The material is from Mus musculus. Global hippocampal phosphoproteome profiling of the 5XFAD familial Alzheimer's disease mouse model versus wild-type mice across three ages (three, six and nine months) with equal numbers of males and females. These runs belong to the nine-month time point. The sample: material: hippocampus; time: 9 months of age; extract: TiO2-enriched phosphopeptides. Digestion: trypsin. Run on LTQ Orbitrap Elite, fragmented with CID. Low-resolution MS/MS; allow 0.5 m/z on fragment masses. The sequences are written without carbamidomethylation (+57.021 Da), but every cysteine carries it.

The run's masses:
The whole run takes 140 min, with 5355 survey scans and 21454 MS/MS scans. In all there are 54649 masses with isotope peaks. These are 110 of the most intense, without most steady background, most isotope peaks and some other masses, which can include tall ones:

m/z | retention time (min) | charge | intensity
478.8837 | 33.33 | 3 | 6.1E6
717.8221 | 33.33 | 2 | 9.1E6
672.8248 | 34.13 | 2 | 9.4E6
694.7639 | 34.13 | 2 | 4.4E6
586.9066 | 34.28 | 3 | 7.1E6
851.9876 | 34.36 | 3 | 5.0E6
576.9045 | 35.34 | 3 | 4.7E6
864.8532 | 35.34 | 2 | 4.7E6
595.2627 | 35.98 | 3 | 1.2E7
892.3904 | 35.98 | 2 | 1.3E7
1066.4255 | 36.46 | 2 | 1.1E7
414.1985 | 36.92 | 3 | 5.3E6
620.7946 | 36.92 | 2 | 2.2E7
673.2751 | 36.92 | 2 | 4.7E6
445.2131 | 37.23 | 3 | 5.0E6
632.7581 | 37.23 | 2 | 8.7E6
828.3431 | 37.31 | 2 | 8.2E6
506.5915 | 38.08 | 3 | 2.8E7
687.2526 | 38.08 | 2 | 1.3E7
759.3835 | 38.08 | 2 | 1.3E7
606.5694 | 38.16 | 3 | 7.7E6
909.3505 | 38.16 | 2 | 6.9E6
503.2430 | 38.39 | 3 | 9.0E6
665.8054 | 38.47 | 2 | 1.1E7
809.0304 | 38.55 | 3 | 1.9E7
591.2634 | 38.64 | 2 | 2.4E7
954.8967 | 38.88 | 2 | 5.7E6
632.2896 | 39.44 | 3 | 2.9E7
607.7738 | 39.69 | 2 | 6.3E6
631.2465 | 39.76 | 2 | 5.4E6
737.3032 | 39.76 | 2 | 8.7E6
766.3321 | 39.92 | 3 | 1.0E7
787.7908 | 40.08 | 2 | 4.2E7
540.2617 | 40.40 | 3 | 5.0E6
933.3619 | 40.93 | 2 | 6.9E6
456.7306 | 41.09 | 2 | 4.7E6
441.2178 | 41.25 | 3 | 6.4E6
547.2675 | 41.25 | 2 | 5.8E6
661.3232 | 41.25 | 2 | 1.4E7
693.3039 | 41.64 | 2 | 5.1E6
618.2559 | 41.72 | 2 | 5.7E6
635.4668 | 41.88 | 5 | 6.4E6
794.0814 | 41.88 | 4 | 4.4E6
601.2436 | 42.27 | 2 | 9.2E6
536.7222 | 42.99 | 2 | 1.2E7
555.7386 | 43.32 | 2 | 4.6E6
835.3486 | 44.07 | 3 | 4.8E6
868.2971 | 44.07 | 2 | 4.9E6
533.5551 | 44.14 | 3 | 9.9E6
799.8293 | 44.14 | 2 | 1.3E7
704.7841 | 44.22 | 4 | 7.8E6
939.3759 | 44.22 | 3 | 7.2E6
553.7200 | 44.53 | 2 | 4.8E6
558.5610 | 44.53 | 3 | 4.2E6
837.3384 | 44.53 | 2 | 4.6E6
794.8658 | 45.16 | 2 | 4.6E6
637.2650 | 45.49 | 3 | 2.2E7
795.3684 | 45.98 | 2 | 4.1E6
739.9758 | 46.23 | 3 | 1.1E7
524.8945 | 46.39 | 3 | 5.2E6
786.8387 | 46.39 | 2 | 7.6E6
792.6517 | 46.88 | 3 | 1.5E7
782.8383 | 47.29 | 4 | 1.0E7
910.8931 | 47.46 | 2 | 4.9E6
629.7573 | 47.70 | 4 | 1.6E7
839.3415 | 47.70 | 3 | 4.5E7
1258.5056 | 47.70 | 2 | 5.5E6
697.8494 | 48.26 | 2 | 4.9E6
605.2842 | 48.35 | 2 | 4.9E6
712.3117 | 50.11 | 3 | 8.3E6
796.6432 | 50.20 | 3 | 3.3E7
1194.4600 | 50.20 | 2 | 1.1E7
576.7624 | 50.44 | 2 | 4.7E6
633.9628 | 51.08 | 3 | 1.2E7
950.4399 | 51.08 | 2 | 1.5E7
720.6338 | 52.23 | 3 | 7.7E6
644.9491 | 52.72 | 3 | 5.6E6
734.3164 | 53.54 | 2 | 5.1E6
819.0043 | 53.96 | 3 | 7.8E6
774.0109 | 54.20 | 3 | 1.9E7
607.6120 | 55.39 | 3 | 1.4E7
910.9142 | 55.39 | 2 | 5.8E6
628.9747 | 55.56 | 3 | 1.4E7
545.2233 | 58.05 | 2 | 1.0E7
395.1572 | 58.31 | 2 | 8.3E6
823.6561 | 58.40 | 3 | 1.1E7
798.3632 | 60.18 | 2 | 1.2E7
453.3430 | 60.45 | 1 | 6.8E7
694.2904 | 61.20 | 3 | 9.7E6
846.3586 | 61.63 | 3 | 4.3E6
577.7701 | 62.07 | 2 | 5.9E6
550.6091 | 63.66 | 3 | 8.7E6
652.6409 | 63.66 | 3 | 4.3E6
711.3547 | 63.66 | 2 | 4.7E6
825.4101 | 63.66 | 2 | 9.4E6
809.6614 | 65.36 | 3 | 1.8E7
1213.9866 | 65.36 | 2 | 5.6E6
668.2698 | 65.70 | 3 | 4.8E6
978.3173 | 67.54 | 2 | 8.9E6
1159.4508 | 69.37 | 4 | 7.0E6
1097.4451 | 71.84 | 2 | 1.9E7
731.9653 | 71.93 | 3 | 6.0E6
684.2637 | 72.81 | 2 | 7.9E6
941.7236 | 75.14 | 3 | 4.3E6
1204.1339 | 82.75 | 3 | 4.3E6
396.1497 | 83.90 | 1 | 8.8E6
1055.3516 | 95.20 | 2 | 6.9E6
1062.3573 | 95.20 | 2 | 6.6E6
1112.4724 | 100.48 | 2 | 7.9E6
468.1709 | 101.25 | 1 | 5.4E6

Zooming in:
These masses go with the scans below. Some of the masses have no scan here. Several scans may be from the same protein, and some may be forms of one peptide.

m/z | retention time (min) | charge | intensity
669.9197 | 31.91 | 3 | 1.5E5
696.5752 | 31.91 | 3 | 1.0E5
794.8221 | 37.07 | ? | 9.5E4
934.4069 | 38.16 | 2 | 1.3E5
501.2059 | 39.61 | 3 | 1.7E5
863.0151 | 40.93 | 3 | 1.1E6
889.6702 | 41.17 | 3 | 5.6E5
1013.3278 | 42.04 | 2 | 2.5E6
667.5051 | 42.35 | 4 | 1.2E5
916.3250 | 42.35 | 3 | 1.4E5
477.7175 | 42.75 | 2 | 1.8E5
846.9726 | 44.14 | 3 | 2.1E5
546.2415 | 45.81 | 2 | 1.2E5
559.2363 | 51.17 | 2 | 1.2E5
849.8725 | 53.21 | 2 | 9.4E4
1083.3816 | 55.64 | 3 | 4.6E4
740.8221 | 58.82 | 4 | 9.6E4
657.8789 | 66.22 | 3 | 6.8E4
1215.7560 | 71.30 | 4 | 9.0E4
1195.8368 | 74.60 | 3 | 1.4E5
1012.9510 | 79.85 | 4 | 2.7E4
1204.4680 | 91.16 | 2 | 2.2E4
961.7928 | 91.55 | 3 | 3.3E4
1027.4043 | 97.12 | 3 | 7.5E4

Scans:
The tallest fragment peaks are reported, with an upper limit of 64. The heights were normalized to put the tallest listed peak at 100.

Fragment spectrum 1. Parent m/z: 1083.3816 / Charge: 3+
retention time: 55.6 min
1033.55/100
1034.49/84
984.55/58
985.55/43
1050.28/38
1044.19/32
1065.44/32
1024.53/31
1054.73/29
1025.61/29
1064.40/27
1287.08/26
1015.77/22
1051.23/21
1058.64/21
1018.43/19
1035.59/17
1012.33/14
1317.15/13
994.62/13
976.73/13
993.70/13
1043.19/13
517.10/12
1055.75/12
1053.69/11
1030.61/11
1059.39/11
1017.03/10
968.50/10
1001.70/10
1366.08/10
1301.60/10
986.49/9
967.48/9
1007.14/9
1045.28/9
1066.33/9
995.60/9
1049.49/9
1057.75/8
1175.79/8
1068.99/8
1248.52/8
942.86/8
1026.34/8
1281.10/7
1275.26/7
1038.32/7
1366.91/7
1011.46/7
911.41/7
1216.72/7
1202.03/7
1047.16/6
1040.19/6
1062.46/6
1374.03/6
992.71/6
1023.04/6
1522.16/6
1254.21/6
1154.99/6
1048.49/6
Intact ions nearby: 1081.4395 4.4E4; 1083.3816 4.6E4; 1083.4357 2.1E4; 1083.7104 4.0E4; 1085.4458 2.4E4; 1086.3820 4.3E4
Proposed peptides:
1. S[Phospho]PNPSDGGGDTPLAQS[Phospho]DEEDGDDGGAEPGPCS picked at isotope +1 - 30%
2. SPNPS[Phospho]DGGGDTPLAQS[Phospho]DEEDGDDGGAEPGPCS picked at isotope +1 - 15%
3. SPNPSDGGGDT[Phospho]PLAQS[Phospho]DEEDGDDGGAEPGPCS picked at isotope +1 - 5%
4. something unlisted - 50%
What each peak is (first sequence): {"1050.28": "precursor-H3PO4+++", "1065.44": "b11 or b20++", "1064.40": "b12-H3PO4", "1317.15": "b27-H3PO4++", "517.10": "y5", "1366.08": "b27++", "1301.60": "b26++", "967.48": "b11-H3PO4", "1248.52": "b14-H3PO4"}

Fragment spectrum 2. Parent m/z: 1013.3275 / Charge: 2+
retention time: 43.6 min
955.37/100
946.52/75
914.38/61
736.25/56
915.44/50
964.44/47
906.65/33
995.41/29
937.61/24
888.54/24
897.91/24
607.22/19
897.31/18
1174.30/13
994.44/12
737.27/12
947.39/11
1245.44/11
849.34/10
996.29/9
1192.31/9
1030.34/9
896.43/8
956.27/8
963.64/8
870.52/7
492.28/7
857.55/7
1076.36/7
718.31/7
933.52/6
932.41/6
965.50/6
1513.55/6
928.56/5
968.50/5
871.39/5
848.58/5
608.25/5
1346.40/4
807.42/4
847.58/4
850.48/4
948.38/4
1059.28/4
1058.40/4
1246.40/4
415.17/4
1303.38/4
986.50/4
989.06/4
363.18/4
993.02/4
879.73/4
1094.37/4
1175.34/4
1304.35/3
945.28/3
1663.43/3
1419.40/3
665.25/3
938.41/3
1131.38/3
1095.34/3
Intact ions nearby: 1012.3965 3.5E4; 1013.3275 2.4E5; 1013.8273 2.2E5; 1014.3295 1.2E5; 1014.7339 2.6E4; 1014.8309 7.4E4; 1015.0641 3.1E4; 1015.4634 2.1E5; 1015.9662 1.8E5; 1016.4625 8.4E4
Proposed peptides:
1. ES[Phospho]SES[Phospho]TNTT[Phospho]IEDEDTK - 30%
2. ES[Phospho]SES[Phospho]TNT[Phospho]TIEDEDTK - 20%
3. ESS[Phospho]ES[Phospho]TNTT[Phospho]IEDEDTK - 15%
4. ESS[Phospho]ES[Phospho]TNT[Phospho]TIEDEDTK - 10%
5. something unlisted - 25%
What each peak is (first sequence): {"736.25": "y6", "964.44": "precursor-H3PO4++", "607.22": "y5", "737.27": "y6 M+1", "1245.44": "y10", "849.34": "y7", "1192.31": "b10-H3PO4", "1030.34": "y8", "492.28": "y4", "718.31": "y6-H2O", "932.41": "y8-H3PO4", "1513.55": "y12", "608.25": "y5 M+1", "1346.40": "y11", "850.48": "y7 M+1", "1246.40": "y10 M+1", "415.17": "b4-H3PO4", "363.18": "y3", "1663.43": "b13", "1419.40": "b11", "1131.38": "y9"}

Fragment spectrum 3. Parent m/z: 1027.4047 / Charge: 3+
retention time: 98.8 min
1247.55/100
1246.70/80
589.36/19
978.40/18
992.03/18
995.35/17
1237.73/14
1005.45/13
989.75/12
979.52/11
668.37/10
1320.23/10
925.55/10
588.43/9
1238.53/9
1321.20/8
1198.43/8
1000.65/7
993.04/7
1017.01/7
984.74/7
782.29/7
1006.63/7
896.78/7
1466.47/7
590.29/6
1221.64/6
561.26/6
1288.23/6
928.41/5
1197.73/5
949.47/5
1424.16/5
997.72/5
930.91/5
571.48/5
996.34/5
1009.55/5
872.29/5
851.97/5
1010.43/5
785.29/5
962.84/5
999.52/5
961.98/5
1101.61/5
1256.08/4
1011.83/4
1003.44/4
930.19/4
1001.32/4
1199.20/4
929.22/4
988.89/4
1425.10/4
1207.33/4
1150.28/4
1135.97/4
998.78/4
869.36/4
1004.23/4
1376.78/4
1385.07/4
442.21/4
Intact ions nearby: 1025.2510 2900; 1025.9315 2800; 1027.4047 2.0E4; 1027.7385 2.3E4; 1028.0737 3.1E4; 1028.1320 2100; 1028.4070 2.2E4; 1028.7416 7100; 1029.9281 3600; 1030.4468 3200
Proposed peptides:
1. AWALFPPSDDYDDTDDDDPFNPQES[Phospho]K - 50%
2. AWALFPPSDDY[Phospho]DDTDDDDPFNPQESK - 15%
3. AWALFPPS[Phospho]DDYDDTDDDDPFNPQESK - 15%
4. AWALFPPSDDYDDT[Phospho]DDDDPFNPQESK - 5%
What each peak is (first sequence): {"1246.70": "y21++", "589.36": "b5", "1237.73": "y21-H2O++", "668.37": "y5", "1320.23": "y22++", "782.29": "y6", "590.29": "b5 M+1", "928.41": "y8-H3PO4", "851.97": "y14++", "999.52": "y17-H3PO4++", "929.22": "y8-H3PO4 M+1", "1376.78": "y23++", "442.21": "b4"}

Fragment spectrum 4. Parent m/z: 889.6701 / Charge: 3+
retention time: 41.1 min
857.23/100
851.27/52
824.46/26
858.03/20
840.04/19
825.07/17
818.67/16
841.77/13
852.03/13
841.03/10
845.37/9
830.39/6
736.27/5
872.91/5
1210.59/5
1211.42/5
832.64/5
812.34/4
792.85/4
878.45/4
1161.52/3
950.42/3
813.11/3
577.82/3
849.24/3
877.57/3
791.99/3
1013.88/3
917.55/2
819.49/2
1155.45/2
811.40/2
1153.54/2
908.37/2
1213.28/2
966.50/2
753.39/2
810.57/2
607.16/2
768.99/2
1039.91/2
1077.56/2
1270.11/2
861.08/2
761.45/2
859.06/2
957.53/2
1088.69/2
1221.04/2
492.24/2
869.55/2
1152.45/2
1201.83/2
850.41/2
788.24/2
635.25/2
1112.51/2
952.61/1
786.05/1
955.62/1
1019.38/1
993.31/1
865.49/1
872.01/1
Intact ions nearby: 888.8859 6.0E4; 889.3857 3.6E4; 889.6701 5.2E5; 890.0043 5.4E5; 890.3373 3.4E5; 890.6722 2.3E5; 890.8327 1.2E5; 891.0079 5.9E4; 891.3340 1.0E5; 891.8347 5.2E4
Proposed peptides:
1. KNDGVKES[Phospho]SES[Phospho]TNT[Phospho]TIEDEDTK - 15%
2. KNDGVKES[Phospho]SES[Phospho]T[Phospho]NTTIEDEDTK - 15%
3. KNDGVKES[Phospho]S[Phospho]ES[Phospho]TNTTIEDEDTK - 10%
4. KNDGVKESS[Phospho]ES[Phospho]TNT[Phospho]TIEDEDTK - 10%
5. something unlisted - 50%
What each peak is (first sequence): {"857.23": "precursor-H3PO4+++", "736.27": "y6", "1210.59": "b20++", "1161.52": "b20-H3PO4++", "950.42": "y8", "577.82": "b10++", "849.24": "y7", "917.55": "b16-H3PO4++", "1155.45": "y19++", "966.50": "b16++", "753.39": "b7-H2O", "810.57": "b14-H3PO4++", "607.16": "y5", "850.41": "y7 M+1"}

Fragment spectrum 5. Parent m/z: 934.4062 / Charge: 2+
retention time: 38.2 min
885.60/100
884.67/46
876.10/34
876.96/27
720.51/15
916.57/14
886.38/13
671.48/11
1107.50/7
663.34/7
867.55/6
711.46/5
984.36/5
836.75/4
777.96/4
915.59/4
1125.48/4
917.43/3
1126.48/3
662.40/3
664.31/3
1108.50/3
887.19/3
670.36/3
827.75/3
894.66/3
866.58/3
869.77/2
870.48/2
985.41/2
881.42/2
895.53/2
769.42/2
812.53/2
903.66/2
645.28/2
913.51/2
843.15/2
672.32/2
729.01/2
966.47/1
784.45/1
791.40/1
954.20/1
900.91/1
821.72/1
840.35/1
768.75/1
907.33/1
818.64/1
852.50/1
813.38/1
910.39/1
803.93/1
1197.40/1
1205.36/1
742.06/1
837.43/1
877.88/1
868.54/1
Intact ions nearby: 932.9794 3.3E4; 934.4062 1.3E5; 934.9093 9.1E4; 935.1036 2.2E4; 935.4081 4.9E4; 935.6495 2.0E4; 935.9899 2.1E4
Proposed peptides:
1. IAEDPSRDGPS[Phospho]PTSGSSK - 70%
2. IAEDPSRDGPSPTSGS[Phospho]SK - 5%
3. IAEDPSRDGPSPTS[Phospho]GSSK - 5%
4. something unlisted - 20%
What each peak is (first sequence): {"885.60": "precursor-H3PO4++", "720.51": "y14++", "671.48": "y14-H3PO4++", "1107.50": "b11-H3PO4", "663.34": "y7", "867.55": "b8-NH3", "984.36": "y10", "777.96": "y15++", "664.31": "y7 M+1", "1108.50": "b11-H3PO4 M+1", "866.58": "b8-H2O", "985.41": "y10 M+1", "868.54": "b8-NH3 M+1"}

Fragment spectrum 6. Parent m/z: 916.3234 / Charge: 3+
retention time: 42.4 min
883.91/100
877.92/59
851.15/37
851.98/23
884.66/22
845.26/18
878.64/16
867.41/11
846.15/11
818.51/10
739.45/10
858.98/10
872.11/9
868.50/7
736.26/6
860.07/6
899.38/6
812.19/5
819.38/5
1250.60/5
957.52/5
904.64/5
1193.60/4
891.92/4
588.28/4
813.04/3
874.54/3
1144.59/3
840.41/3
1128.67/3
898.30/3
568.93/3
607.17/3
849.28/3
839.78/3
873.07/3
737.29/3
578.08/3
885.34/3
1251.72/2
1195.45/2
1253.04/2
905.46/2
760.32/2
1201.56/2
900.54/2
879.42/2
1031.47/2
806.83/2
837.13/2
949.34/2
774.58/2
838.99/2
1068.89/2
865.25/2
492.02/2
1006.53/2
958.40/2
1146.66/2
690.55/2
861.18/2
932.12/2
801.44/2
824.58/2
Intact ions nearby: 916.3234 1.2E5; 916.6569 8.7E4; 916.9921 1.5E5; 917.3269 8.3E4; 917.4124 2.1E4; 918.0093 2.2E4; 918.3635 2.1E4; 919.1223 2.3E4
Proposed peptides:
1. KNDGVKES[Phospho]S[Phospho]ES[Phospho]T[Phospho]NTTIEDEDTK - 20%
2. KNDGVKES[Phospho]S[Phospho]ES[Phospho]TNT[Phospho]TIEDEDTK - 20%
3. KNDGVKES[Phospho]S[Phospho]EST[Phospho]NT[Phospho]TIEDEDTK - 10%
4. KNDGVKES[Phospho]S[Phospho]ES[Phospho]TNTT[Phospho]IEDEDTK - 10%
5. something unlisted - 40%
What each peak is (first sequence): {"883.91": "precursor-H3PO4+++", "739.45": "y17-H2O+++", "736.26": "y6", "899.38": "b14++", "1250.60": "b20++", "957.52": "b16-H3PO4++", "568.93": "b10-H3PO4++", "607.17": "y5", "737.29": "y6 M+1", "1195.45": "y19++", "1253.04": "y20++", "1201.56": "b20-H3PO4++"}

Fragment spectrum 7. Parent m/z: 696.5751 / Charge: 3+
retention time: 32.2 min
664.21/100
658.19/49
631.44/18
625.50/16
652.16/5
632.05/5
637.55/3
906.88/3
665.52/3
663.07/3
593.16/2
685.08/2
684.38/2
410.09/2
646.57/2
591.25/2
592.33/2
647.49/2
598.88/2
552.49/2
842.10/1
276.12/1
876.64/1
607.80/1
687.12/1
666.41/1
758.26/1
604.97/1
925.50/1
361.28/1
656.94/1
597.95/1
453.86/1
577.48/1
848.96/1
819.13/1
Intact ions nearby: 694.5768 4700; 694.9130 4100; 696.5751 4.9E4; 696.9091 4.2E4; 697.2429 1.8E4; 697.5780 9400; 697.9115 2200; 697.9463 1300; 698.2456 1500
Proposed peptides:
1. THS[Phospho]REQSS[Phospho]QES[Phospho]GEETR - 30%
2. THS[Phospho]REQS[Phospho]SQES[Phospho]GEETR - 25%
3. THS[Phospho]REQS[Phospho]S[Phospho]QESGEETR - 10%
4. T[Phospho]HSREQSS[Phospho]QES[Phospho]GEETR - 5%
5. something unlisted - 30%
What each peak is (first sequence): {"664.21": "precursor-H3PO4+++", "906.88": "b14++", "593.16": "b5-H3PO4"}

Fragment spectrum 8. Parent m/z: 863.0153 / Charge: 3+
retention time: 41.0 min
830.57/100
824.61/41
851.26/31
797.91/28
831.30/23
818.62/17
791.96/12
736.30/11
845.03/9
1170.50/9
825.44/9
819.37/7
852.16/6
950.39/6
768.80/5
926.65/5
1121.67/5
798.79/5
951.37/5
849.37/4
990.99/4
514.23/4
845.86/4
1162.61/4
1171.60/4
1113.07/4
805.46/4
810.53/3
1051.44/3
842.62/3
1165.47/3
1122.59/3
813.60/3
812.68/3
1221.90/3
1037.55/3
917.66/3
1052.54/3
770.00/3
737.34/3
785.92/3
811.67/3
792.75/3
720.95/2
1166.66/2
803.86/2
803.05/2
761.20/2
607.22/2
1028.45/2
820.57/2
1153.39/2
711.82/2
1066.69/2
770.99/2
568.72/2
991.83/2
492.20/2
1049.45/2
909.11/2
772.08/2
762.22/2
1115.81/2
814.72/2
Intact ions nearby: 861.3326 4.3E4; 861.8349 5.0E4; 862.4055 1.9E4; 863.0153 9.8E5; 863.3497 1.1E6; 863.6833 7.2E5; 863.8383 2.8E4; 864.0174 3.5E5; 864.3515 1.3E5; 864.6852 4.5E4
Proposed peptides:
1. KNDGVKES[Phospho]S[Phospho]ESTNTTIEDEDTK - 60%
2. KNDGVKES[Phospho]SES[Phospho]TNTTIEDEDTK - 15%
3. KNDGVKESS[Phospho]ES[Phospho]TNTTIEDEDTK - 10%
What each peak is (first sequence): {"830.57": "precursor-H3PO4+++", "831.30": "y7-H2O", "736.30": "y6", "1170.50": "b20++", "950.39": "y8", "768.80": "b13++", "1121.67": "b20-H3PO4++", "849.37": "y7", "990.99": "b17++", "514.23": "b5", "1113.07": "b19++", "1051.44": "y9", "1165.47": "y10", "1037.55": "y17++", "1052.54": "y9 M+1", "737.34": "y6 M+1", "1166.66": "y10 M+1", "607.22": "y5"}

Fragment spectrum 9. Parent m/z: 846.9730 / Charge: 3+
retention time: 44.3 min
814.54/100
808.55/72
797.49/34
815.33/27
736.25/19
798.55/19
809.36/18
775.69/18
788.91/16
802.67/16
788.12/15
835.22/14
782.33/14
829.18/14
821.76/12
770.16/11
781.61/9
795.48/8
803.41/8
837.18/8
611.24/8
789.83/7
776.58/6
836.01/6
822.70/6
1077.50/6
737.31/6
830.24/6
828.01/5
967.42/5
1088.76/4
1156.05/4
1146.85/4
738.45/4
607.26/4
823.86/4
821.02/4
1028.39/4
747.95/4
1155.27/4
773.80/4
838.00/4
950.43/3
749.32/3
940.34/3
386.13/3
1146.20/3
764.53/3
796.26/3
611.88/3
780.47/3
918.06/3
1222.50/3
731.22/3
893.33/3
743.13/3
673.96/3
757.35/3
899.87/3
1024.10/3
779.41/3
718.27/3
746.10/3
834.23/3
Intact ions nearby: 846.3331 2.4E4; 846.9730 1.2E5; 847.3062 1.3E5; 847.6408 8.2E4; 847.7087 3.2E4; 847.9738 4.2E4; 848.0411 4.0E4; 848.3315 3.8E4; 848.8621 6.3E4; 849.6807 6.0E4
Proposed peptides:
1. NDGVKES[Phospho]SES[Phospho]TNT[Phospho]TIEDEDTK - 20%
2. NDGVKES[Phospho]SES[Phospho]T[Phospho]NTTIEDEDTK - 15%
3. NDGVKESS[Phospho]ES[Phospho]TNT[Phospho]TIEDEDTK - 15%
4. NDGVKESS[Phospho]ES[Phospho]T[Phospho]NTTIEDEDTK - 10%
5. something unlisted - 40%
What each peak is (first sequence): {"814.54": "precursor-H3PO4+++", "736.25": "y6", "782.33": "a7", "821.76": "y13++", "795.48": "b13++", "1077.50": "y17++", "737.31": "y6 M+1", "607.26": "y5", "1028.39": "y17-H3PO4++", "950.43": "y8", "386.13": "b4", "918.06": "b16-H3PO4++", "673.96": "y11++", "757.35": "y12++", "899.87": "y15-H3PO4++", "718.27": "y6-H2O"}

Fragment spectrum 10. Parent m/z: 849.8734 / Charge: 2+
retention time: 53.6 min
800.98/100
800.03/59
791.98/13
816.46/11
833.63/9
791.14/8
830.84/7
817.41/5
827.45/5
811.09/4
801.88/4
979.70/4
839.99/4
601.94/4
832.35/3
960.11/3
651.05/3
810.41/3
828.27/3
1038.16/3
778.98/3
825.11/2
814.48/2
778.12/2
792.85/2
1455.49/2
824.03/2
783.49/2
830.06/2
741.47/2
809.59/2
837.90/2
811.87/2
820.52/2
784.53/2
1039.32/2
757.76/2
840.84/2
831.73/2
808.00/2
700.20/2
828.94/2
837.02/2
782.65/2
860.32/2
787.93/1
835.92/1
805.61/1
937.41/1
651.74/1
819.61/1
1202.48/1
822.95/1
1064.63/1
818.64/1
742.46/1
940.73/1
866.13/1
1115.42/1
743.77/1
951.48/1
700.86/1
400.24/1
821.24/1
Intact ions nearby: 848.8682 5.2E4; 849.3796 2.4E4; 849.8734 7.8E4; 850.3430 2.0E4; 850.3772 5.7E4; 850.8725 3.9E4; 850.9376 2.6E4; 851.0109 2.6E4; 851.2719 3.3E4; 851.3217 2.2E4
Proposed peptides:
1. ALDVSAS[Phospho]DEEMARPK - 55%
2. ALDVS[Phospho]ASDEEMARPK - 45%
What each peak is (first sequence): {"800.98": "precursor-H3PO4++", "601.94": "y11-H3PO4++", "814.48": "y14++", "1455.49": "b13"}

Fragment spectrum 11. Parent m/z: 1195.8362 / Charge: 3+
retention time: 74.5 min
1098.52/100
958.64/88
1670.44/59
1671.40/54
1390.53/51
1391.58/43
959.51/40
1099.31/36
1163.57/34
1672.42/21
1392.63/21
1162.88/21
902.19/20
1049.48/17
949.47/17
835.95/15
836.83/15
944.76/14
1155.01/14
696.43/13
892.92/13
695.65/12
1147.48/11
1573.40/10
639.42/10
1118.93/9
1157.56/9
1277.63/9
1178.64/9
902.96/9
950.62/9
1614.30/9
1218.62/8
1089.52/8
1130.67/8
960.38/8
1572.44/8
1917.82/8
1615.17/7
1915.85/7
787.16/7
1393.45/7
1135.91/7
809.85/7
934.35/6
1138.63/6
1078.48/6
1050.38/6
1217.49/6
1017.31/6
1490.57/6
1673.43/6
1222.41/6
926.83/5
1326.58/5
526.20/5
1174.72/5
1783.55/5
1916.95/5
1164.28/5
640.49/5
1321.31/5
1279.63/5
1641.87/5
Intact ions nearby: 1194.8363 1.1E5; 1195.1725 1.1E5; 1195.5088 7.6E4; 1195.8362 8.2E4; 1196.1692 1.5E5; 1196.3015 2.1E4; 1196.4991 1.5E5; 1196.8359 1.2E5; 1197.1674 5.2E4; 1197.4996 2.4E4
Proposed peptides:
1. MLPHAPGVQM[Oxidation]QAIPEDAIPEES[Phospho]GDEDEEDPDK - 80%
2. M[Oxidation]LPHAPGVQMQAIPEDAIPEES[Phospho]GDEDEEDPDK - 5%
What each peak is (first sequence): {"1098.52": "y19++", "958.64": "b18++", "1670.44": "y14", "1671.40": "y14 M+1", "1390.53": "b13", "1391.58": "b13 M+1", "1163.57": "precursor-H3PO4+++", "902.19": "b17++", "1049.48": "y19-H3PO4++ or y29-H3PO4+++", "949.47": "b18-H2O++", "835.95": "y14++", "1155.01": "y20++", "695.65": "b13++", "1573.40": "y13", "639.42": "b12++", "1277.63": "b12", "1178.64": "a11", "1089.52": "y19-H2O++", "1572.44": "y14-H3PO4", "1915.85": "b18", "1135.91": "b21++", "1078.48": "b10", "1217.49": "y11-H3PO4", "1783.55": "y15", "1916.95": "b18 M+1", "1321.31": "b25-H3PO4++"}

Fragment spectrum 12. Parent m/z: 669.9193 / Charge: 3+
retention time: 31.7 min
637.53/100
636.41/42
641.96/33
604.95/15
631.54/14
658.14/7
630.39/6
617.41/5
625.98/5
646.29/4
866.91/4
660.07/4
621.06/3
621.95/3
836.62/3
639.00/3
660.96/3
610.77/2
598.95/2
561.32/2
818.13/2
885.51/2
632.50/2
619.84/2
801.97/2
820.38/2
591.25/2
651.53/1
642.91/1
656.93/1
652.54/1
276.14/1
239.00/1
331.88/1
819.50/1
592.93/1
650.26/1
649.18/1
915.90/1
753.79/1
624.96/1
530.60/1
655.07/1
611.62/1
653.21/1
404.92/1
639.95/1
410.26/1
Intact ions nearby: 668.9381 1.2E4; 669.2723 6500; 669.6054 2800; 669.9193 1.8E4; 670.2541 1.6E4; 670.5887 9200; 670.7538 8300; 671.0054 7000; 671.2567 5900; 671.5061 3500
Proposed peptides:
1. THS[Phospho]REQSSQES[Phospho]GEETR - 45%
2. THSREQS[Phospho]SQES[Phospho]GEETR - 20%
3. THSREQSS[Phospho]QES[Phospho]GEETR - 15%
4. something unlisted - 20%
What each peak is (first sequence): {"637.53": "precursor-H3PO4+++", "636.41": "y15+++", "625.98": "b10++", "866.91": "b14++", "836.62": "y14-H3PO4++", "561.32": "b9++", "818.13": "b14-H3PO4++", "885.51": "y14++"}

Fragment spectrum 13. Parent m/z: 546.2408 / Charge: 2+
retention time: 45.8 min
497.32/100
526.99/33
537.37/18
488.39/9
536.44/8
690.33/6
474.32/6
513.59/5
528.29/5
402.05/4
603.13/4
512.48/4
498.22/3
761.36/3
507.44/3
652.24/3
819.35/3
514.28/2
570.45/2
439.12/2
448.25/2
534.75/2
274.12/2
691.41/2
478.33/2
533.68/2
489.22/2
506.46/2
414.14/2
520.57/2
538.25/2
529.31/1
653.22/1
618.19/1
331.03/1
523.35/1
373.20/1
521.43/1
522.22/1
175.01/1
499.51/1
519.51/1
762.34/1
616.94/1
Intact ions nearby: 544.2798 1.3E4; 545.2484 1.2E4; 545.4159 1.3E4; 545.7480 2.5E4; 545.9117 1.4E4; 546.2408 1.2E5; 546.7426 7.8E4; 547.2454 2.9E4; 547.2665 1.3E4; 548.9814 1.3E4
Proposed peptides:
1. S[Phospho]YASETVVR - 95%
What each peak is: {"497.32": "precursor-H3PO4++", "537.37": "precursor-H2O++", "690.33": "y6", "474.32": "y4", "402.05": "b3", "761.36": "y7", "819.35": "b8-H3PO4", "691.41": "y6 M+1", "762.34": "y7 M+1"}

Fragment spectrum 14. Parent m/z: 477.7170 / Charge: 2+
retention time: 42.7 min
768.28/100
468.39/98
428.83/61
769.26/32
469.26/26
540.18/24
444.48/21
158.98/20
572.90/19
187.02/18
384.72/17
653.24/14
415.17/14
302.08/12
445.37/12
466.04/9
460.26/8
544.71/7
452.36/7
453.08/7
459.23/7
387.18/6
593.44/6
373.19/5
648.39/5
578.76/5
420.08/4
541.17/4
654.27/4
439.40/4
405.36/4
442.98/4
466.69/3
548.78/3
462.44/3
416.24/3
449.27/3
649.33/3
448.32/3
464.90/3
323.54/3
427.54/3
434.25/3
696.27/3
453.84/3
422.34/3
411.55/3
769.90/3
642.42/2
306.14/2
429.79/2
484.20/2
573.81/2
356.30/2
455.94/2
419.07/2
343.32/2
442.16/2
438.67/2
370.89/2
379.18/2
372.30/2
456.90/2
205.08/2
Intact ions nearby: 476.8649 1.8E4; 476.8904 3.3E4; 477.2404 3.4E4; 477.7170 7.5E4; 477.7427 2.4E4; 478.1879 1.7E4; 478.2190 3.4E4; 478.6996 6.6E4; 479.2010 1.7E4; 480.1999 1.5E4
Proposed peptides:
1. SVDIS[Phospho]PTR - 90%
2. SVDISPT[Phospho]R - 5%
What each peak is (first sequence): {"768.28": "y6", "468.39": "precursor-H2O++", "428.83": "precursor-H3PO4++", "769.26": "y6 M+1", "540.18": "y4", "158.98": "a2", "187.02": "b2", "384.72": "y6++", "653.24": "y5", "415.17": "b4", "302.08": "b3", "387.18": "a4", "373.19": "y3", "541.17": "y4 M+1", "654.27": "y5 M+1", "416.24": "b4 M+1", "484.20": "b5-H3PO4", "442.16": "y4-H3PO4"}

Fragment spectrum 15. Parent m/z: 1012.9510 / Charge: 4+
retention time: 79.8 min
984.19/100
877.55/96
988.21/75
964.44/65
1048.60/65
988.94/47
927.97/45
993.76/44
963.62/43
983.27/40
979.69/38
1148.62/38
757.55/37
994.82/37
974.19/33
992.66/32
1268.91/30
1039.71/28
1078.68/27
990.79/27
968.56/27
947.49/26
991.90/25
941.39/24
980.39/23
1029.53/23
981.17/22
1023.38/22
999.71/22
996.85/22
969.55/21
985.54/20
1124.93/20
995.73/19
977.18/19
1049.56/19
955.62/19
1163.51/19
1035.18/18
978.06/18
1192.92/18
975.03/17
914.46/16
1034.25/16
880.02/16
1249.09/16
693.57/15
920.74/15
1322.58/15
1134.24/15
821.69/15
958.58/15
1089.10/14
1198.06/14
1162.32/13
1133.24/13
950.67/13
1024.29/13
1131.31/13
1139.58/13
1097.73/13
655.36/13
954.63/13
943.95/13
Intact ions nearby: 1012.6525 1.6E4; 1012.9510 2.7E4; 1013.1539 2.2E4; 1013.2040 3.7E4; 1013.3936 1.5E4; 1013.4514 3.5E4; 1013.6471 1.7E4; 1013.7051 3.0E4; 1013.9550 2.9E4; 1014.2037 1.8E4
Proposed peptides:
1. NQEGLCDFPS[Phospho]PENSQGILQTPDIASPSADRPEGEGQK - 55%
2. NQEGLCDFPSPENS[Phospho]QGILQTPDIASPSADRPEGEGQK - 35%
What each peak is (first sequence): {"877.55": "y17++", "964.44": "b8", "1048.60": "y20++", "988.94": "precursor-H3PO4++++", "927.97": "y18++", "1148.62": "b20++", "1034.25": "b18++"}

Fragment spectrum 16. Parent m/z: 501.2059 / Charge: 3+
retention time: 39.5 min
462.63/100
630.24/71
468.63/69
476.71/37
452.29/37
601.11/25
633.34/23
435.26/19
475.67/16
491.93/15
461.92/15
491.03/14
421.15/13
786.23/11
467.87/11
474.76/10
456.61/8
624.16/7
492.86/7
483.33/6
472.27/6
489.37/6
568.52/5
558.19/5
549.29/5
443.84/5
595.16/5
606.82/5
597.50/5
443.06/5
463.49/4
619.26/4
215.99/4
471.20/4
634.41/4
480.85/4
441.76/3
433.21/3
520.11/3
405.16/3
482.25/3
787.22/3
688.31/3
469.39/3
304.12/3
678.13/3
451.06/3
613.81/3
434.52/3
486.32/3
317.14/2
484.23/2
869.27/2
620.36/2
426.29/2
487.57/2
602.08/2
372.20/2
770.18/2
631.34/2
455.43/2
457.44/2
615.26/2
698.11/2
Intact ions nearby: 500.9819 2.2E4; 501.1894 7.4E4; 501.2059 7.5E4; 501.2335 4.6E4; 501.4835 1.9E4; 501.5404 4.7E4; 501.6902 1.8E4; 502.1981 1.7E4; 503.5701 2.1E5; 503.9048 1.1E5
Proposed peptides:
1. QS[Phospho]NASSDVEVEEK - 50%
2. QSNAS[Phospho]SDVEVEEK - 25%
3. QSNASS[Phospho]DVEVEEK - 15%
What each peak is (first sequence): {"468.63": "precursor-H3PO4+++", "633.34": "y5", "435.26": "b8++", "467.87": "y8++", "634.41": "y5 M+1", "405.16": "y3", "869.27": "b8", "770.18": "b7"}

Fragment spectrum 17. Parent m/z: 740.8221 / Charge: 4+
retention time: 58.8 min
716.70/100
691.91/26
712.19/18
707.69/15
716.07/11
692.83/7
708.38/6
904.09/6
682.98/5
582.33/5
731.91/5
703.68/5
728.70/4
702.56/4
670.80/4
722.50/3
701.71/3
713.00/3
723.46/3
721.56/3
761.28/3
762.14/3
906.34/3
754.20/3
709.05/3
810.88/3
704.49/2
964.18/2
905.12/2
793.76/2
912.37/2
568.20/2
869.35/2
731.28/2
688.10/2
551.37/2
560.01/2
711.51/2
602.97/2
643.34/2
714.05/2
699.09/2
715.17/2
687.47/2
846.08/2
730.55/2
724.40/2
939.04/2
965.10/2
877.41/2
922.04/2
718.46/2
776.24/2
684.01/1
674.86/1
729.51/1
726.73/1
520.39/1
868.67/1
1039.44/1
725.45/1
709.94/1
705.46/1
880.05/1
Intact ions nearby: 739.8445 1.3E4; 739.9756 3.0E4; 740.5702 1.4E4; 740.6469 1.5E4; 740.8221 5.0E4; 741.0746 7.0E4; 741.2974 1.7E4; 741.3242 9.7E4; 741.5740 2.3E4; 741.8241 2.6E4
Proposed peptides:
1. KES[Phospho]LSESRDLDGS[Phospho]YDQLTGHPPGPSK - 30%
2. KESLS[Phospho]ESRDLDGS[Phospho]YDQLTGHPPGPSK - 20%
3. KESLSES[Phospho]RDLDGS[Phospho]YDQLTGHPPGPSK - 15%
4. KES[Phospho]LSESRDLDGSY[Phospho]DQLTGHPPGPSK - 5%
5. something unlisted - 30%
What each peak is (first sequence): {"716.70": "precursor-H3PO4++++", "707.69": "y19+++", "582.33": "y6", "754.20": "b6", "810.88": "y15++"}

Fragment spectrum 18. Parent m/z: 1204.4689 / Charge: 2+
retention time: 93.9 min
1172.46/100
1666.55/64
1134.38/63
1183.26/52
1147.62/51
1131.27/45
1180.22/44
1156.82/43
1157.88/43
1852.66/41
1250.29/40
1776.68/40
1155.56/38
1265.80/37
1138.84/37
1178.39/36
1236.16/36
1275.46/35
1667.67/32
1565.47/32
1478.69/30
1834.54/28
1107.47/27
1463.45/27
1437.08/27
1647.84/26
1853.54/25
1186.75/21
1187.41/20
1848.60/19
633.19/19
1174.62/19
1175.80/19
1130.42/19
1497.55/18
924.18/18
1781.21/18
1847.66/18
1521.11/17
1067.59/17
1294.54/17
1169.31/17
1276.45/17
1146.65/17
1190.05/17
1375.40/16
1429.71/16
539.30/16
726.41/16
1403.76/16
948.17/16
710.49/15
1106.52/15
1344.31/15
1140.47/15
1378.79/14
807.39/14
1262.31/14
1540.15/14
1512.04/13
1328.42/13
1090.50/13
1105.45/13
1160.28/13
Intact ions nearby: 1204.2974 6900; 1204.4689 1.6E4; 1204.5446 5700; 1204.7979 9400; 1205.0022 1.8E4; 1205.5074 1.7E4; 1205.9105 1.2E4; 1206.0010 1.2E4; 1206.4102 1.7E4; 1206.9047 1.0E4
Proposed peptides: not identified

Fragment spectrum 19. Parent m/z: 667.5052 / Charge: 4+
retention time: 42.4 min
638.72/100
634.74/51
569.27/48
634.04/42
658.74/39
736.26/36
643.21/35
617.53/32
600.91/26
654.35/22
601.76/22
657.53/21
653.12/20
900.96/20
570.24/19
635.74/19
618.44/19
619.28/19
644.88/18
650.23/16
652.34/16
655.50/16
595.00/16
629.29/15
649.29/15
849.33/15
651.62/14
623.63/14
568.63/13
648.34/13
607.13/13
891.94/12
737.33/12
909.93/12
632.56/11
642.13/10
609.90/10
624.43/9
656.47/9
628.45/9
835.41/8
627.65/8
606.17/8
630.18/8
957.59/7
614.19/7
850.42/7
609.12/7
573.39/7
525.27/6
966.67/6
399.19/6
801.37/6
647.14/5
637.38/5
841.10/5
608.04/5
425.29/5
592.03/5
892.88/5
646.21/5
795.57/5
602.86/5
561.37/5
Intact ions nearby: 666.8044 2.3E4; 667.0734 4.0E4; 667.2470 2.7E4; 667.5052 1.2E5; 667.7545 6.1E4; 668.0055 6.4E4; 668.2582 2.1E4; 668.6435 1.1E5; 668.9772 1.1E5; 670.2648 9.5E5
Proposed peptides:
1. KNDGVKES[Phospho]S[Phospho]ES[Phospho]TNTTIEDEDTK - 30%
2. KNDGVKES[Phospho]S[Phospho]EST[Phospho]NTTIEDEDTK - 5%
3. KNDGVKES[Phospho]S[Phospho]ESTNT[Phospho]TIEDEDTK - 5%
4. something unlisted - 60%
What each peak is (first sequence): {"634.04": "y11++", "736.26": "y6", "643.21": "precursor-H3PO4++++", "617.53": "b10++", "900.96": "b15-H2O++", "652.34": "b11-H3PO4++", "849.33": "y7", "607.13": "y5 or b15+++", "737.33": "y6 M+1", "909.93": "b15++", "850.42": "y7 M+1", "425.29": "y7++"}

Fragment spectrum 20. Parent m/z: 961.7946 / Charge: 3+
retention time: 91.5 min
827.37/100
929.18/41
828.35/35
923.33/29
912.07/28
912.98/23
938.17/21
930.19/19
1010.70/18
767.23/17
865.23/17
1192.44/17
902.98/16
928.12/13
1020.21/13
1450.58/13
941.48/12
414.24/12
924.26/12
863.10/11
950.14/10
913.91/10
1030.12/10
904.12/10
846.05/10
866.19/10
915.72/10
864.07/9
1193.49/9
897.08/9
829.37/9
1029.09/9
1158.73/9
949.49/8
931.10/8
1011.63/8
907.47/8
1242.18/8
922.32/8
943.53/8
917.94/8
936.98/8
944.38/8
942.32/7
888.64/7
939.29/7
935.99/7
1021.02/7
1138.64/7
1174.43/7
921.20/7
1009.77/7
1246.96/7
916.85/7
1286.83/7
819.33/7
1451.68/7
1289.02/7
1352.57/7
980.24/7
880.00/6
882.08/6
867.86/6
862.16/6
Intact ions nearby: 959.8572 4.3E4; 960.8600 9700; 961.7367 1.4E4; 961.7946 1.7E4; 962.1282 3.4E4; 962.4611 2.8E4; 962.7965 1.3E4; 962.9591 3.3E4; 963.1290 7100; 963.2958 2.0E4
Proposed peptides:
1. TEAVS[Phospho]PTVSQLSAVFENSEPPGALTSGK - 80%
2. T[Phospho]EAVSPTVSQLSAVFENSEPPGALTSGK - 5%
3. something unlisted - 15%
What each peak is (first sequence): {"827.37": "y9", "929.18": "precursor-H3PO4+++", "828.35": "y9 M+1", "912.07": "b17-H2O++", "767.23": "b8-H3PO4 or y15++", "865.23": "b8", "1450.58": "b14", "414.24": "y9++", "846.05": "y17++", "866.19": "b8 M+1", "915.72": "b18-H3PO4++", "1029.09": "b19++", "1158.73": "y23++", "1242.18": "y24++", "1451.68": "b14 M+1", "1352.57": "b14-H3PO4", "980.24": "b19-H3PO4++"}

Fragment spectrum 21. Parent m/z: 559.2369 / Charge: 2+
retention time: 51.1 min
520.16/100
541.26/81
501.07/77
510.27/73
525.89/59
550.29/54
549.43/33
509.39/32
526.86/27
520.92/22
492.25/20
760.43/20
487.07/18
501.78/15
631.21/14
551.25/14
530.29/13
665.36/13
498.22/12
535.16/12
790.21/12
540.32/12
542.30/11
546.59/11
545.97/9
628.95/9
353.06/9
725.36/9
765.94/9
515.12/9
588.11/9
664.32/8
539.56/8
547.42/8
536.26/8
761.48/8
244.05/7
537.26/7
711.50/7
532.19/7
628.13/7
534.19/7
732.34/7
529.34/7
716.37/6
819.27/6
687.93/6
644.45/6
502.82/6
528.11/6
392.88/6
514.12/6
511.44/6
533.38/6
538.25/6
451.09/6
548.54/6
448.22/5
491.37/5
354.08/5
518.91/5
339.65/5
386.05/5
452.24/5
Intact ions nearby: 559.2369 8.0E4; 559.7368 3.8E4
Proposed peptides:
1. EVVDSTTSS[Phospho]L - 65%
2. EVVDSTTS[Phospho]SL - 30%
What each peak is (first sequence): {"510.27": "precursor-H3PO4++", "550.29": "precursor-H2O++", "487.07": "y4", "631.21": "b6", "530.29": "b5", "790.21": "y7", "588.11": "y5", "732.34": "b7", "819.27": "b8", "386.05": "y3"}

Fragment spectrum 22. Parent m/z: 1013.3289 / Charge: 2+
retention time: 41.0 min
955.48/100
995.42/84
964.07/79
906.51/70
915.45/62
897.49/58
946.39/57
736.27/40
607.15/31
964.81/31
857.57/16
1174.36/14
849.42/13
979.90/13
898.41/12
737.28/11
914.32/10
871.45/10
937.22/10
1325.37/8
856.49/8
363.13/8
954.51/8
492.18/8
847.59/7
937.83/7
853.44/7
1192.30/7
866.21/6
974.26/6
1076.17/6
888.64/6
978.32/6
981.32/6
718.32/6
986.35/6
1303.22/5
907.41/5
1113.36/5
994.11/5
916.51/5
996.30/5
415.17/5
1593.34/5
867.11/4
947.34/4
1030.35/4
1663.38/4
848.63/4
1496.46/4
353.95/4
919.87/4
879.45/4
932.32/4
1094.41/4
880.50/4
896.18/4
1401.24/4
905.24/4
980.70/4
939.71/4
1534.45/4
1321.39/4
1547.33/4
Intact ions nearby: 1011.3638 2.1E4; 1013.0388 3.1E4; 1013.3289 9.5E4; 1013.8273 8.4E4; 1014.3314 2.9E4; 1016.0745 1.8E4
Proposed peptides:
1. ESS[Phospho]ES[Phospho]TNTT[Phospho]IEDEDTK - 35%
2. ESS[Phospho]EST[Phospho]NTT[Phospho]IEDEDTK - 20%
3. ESSES[Phospho]T[Phospho]NTT[Phospho]IEDEDTK - 20%
4. ESSES[Phospho]TNT[Phospho]T[Phospho]IEDEDTK - 5%
5. something unlisted - 20%
What each peak is (first sequence): {"964.07": "precursor-H3PO4++", "736.27": "y6", "607.15": "y5", "849.42": "y7", "737.28": "y6 M+1", "856.49": "y14-H3PO4++", "363.13": "y3", "492.18": "y4", "1192.30": "b10-H3PO4", "978.32": "b8-H2O", "718.32": "y6-H2O", "1113.36": "y9-H2O", "415.17": "b4-H3PO4", "1030.35": "y8", "1663.38": "b13", "1496.46": "y12-NH3", "932.32": "y8-H3PO4", "905.24": "y14++", "1534.45": "b12", "1321.39": "b11-H3PO4"}

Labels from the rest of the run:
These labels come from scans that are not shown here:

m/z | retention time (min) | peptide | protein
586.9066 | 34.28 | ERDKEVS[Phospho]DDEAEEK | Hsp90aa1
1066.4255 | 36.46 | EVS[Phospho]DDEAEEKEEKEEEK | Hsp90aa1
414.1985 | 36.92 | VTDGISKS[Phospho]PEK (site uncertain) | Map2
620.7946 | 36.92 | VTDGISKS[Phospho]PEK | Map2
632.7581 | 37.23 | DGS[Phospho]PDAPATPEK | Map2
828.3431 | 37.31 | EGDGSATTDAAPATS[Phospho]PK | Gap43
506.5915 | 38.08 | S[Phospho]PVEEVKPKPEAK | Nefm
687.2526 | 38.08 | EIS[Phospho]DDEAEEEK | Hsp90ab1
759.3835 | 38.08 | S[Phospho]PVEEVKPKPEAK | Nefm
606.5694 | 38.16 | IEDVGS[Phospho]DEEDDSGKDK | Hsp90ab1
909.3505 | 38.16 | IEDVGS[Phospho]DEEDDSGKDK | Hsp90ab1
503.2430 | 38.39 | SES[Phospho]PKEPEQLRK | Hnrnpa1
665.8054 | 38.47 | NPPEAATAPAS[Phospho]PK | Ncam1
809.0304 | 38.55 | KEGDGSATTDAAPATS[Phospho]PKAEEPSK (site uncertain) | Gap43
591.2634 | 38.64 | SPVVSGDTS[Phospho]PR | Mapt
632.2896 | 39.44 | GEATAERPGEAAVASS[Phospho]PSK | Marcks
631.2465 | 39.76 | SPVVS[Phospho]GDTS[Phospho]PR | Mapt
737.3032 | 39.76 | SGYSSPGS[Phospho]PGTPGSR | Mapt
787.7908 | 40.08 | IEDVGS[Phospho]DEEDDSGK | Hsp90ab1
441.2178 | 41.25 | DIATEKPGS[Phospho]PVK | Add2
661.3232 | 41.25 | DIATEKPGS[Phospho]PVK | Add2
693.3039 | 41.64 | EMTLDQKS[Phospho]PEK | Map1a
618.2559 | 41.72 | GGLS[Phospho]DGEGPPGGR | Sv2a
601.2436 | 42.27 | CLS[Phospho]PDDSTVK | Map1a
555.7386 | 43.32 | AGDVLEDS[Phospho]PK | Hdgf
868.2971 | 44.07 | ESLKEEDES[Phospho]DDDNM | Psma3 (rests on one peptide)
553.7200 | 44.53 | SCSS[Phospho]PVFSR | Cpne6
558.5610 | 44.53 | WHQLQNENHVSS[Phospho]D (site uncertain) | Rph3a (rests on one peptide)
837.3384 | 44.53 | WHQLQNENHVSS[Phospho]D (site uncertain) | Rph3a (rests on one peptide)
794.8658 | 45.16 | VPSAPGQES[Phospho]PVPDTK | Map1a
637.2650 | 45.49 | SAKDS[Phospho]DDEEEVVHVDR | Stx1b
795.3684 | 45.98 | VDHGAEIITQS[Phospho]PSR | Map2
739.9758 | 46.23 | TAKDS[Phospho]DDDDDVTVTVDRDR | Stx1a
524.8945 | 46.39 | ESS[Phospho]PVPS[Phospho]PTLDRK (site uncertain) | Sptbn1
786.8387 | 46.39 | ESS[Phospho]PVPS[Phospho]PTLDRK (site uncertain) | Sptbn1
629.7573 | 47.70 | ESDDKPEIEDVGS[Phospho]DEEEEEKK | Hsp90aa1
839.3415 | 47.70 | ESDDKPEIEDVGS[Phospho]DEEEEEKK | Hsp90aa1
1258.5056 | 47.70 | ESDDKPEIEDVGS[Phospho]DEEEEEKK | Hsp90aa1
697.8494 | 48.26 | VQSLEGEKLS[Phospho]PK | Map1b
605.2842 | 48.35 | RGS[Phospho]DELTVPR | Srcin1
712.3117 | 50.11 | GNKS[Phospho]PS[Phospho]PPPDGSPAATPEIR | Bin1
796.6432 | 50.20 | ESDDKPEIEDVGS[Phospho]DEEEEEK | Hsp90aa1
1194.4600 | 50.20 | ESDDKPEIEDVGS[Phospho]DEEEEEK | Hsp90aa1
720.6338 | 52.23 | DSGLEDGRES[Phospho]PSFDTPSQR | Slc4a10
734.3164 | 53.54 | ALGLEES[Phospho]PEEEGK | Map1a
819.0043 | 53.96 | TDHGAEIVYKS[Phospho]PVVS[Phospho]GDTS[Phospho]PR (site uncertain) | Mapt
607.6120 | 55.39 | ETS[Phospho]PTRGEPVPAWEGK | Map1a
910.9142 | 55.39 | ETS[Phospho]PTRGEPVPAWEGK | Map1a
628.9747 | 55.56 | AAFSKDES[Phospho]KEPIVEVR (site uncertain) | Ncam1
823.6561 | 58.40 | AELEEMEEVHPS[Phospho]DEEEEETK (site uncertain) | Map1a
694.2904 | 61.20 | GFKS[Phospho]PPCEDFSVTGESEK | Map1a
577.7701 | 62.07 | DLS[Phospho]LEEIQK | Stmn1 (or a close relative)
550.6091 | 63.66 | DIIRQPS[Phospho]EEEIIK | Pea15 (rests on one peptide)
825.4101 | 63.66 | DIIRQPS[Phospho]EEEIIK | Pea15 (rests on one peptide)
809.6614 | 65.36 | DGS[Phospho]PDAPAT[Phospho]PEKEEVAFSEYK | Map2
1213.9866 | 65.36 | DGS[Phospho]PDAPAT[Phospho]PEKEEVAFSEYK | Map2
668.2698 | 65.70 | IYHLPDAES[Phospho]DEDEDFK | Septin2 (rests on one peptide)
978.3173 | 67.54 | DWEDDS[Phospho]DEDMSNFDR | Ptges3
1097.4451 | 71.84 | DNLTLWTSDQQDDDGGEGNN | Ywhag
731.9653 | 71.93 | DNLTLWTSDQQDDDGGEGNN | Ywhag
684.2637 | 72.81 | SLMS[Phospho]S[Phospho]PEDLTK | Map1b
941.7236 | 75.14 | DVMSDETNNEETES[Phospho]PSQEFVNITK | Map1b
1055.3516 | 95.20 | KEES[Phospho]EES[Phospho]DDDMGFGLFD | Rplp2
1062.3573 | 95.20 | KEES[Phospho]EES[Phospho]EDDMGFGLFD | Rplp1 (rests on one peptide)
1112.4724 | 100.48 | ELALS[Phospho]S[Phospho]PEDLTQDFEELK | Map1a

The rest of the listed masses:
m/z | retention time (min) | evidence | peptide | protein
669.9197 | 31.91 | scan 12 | THS[Phospho]REQSSQES[Phospho]GEETR (site uncertain) | Chgb
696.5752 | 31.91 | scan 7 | THS[Phospho]REQSS[Phospho]QES[Phospho]GEETR (only a guess) | Chgb, if the peptide is right
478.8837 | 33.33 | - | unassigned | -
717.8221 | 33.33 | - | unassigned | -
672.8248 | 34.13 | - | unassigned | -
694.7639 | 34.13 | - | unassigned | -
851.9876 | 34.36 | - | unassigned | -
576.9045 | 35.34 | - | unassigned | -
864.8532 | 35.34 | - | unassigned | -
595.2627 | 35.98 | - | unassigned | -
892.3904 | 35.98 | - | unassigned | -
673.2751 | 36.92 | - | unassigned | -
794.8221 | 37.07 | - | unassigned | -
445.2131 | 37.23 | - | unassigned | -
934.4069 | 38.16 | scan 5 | IAEDPSRDGPS[Phospho]PTSGSSK (site uncertain) | Ryr2
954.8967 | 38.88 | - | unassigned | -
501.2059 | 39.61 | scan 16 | QS[Phospho]NASSDVEVEEK (site uncertain) | Psip1
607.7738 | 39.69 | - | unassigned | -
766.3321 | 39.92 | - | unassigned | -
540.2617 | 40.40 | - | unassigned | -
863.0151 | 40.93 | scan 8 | KNDGVKES[Phospho]S[Phospho]ESTNTTIEDEDTK (site uncertain) | Camk2a
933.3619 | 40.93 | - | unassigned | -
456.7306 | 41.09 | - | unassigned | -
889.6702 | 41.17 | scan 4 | KNDGVKES[Phospho]SES[Phospho]TNT[Phospho]TIEDEDTK (only a guess) | Camk2a, if the peptide is right
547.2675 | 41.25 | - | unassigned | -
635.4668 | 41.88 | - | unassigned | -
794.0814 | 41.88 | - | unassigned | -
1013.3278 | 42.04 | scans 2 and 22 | ESS[Phospho]ES[Phospho]TNTT[Phospho]IEDEDTK (only a guess) | Camk2a, if the peptide is right
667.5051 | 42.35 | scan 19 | KNDGVKES[Phospho]S[Phospho]ES[Phospho]TNTTIEDEDTK (only a guess) | Camk2a, if the peptide is right
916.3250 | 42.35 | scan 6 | KNDGVKES[Phospho]S[Phospho]ES[Phospho]T[Phospho]NTTIEDEDTK (only a guess) | Camk2a, if the peptide is right
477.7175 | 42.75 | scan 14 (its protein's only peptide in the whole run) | SVDIS[Phospho]PTR (site uncertain) | Frmd4a (rests on one peptide)
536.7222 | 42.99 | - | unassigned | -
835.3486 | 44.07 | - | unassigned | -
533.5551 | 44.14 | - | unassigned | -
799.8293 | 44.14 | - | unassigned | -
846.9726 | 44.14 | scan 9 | NDGVKES[Phospho]SES[Phospho]TNT[Phospho]TIEDEDTK (only a guess) | Camk2a, if the peptide is right
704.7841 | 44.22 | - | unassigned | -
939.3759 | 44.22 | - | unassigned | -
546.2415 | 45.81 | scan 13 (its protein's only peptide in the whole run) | S[Phospho]YASETVVR | Gfap (rests on one peptide)
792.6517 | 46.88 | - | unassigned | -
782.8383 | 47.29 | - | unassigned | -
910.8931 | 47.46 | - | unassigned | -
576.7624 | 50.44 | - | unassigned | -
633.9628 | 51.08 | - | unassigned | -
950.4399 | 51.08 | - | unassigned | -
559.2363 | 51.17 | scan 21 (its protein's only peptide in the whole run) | EVVDSTTSS[Phospho]L (site uncertain) | Grm2 (rests on one peptide)
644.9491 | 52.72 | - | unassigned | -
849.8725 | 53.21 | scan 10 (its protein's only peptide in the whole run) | ALDVSAS[Phospho]DEEMARPK (site uncertain) | Apeh (rests on one peptide)
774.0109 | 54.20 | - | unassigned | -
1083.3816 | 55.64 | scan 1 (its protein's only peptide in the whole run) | S[Phospho]PNPSDGGGDTPLAQS[Phospho]DEEDGDDGGAEPGPCS picked at isotope +1 (only a guess) | Dbndd2, if the peptide is right (rests on one peptide)
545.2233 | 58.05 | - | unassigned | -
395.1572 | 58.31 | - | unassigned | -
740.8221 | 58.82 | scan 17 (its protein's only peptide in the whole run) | KES[Phospho]LSESRDLDGS[Phospho]YDQLTGHPPGPSK (only a guess) | Kcnip2, if the peptide is right (rests on one peptide)
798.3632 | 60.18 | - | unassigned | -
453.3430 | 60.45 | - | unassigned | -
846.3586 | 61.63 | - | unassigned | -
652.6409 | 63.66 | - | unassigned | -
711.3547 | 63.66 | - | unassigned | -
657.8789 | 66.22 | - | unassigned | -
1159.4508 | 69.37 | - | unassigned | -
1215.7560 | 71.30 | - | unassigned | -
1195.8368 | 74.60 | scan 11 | MLPHAPGVQM[Oxidation]QAIPEDAIPEES[Phospho]GDEDEEDPDK (site uncertain) | Hdac1
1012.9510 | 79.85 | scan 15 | NQEGLCDFPS[Phospho]PENSQGILQTPDIASPSADRPEGEGQK (site uncertain) | Gprin3
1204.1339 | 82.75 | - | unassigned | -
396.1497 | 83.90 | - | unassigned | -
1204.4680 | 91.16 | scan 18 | unassigned | -
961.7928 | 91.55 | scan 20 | TEAVS[Phospho]PTVSQLSAVFENSEPPGALTSGK (site uncertain) | Ppp1r9a
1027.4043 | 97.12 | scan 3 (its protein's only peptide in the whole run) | AWALFPPSDDYDDTDDDDPFNPQES[Phospho]K (site uncertain) | Ttyh1 (rests on one peptide)
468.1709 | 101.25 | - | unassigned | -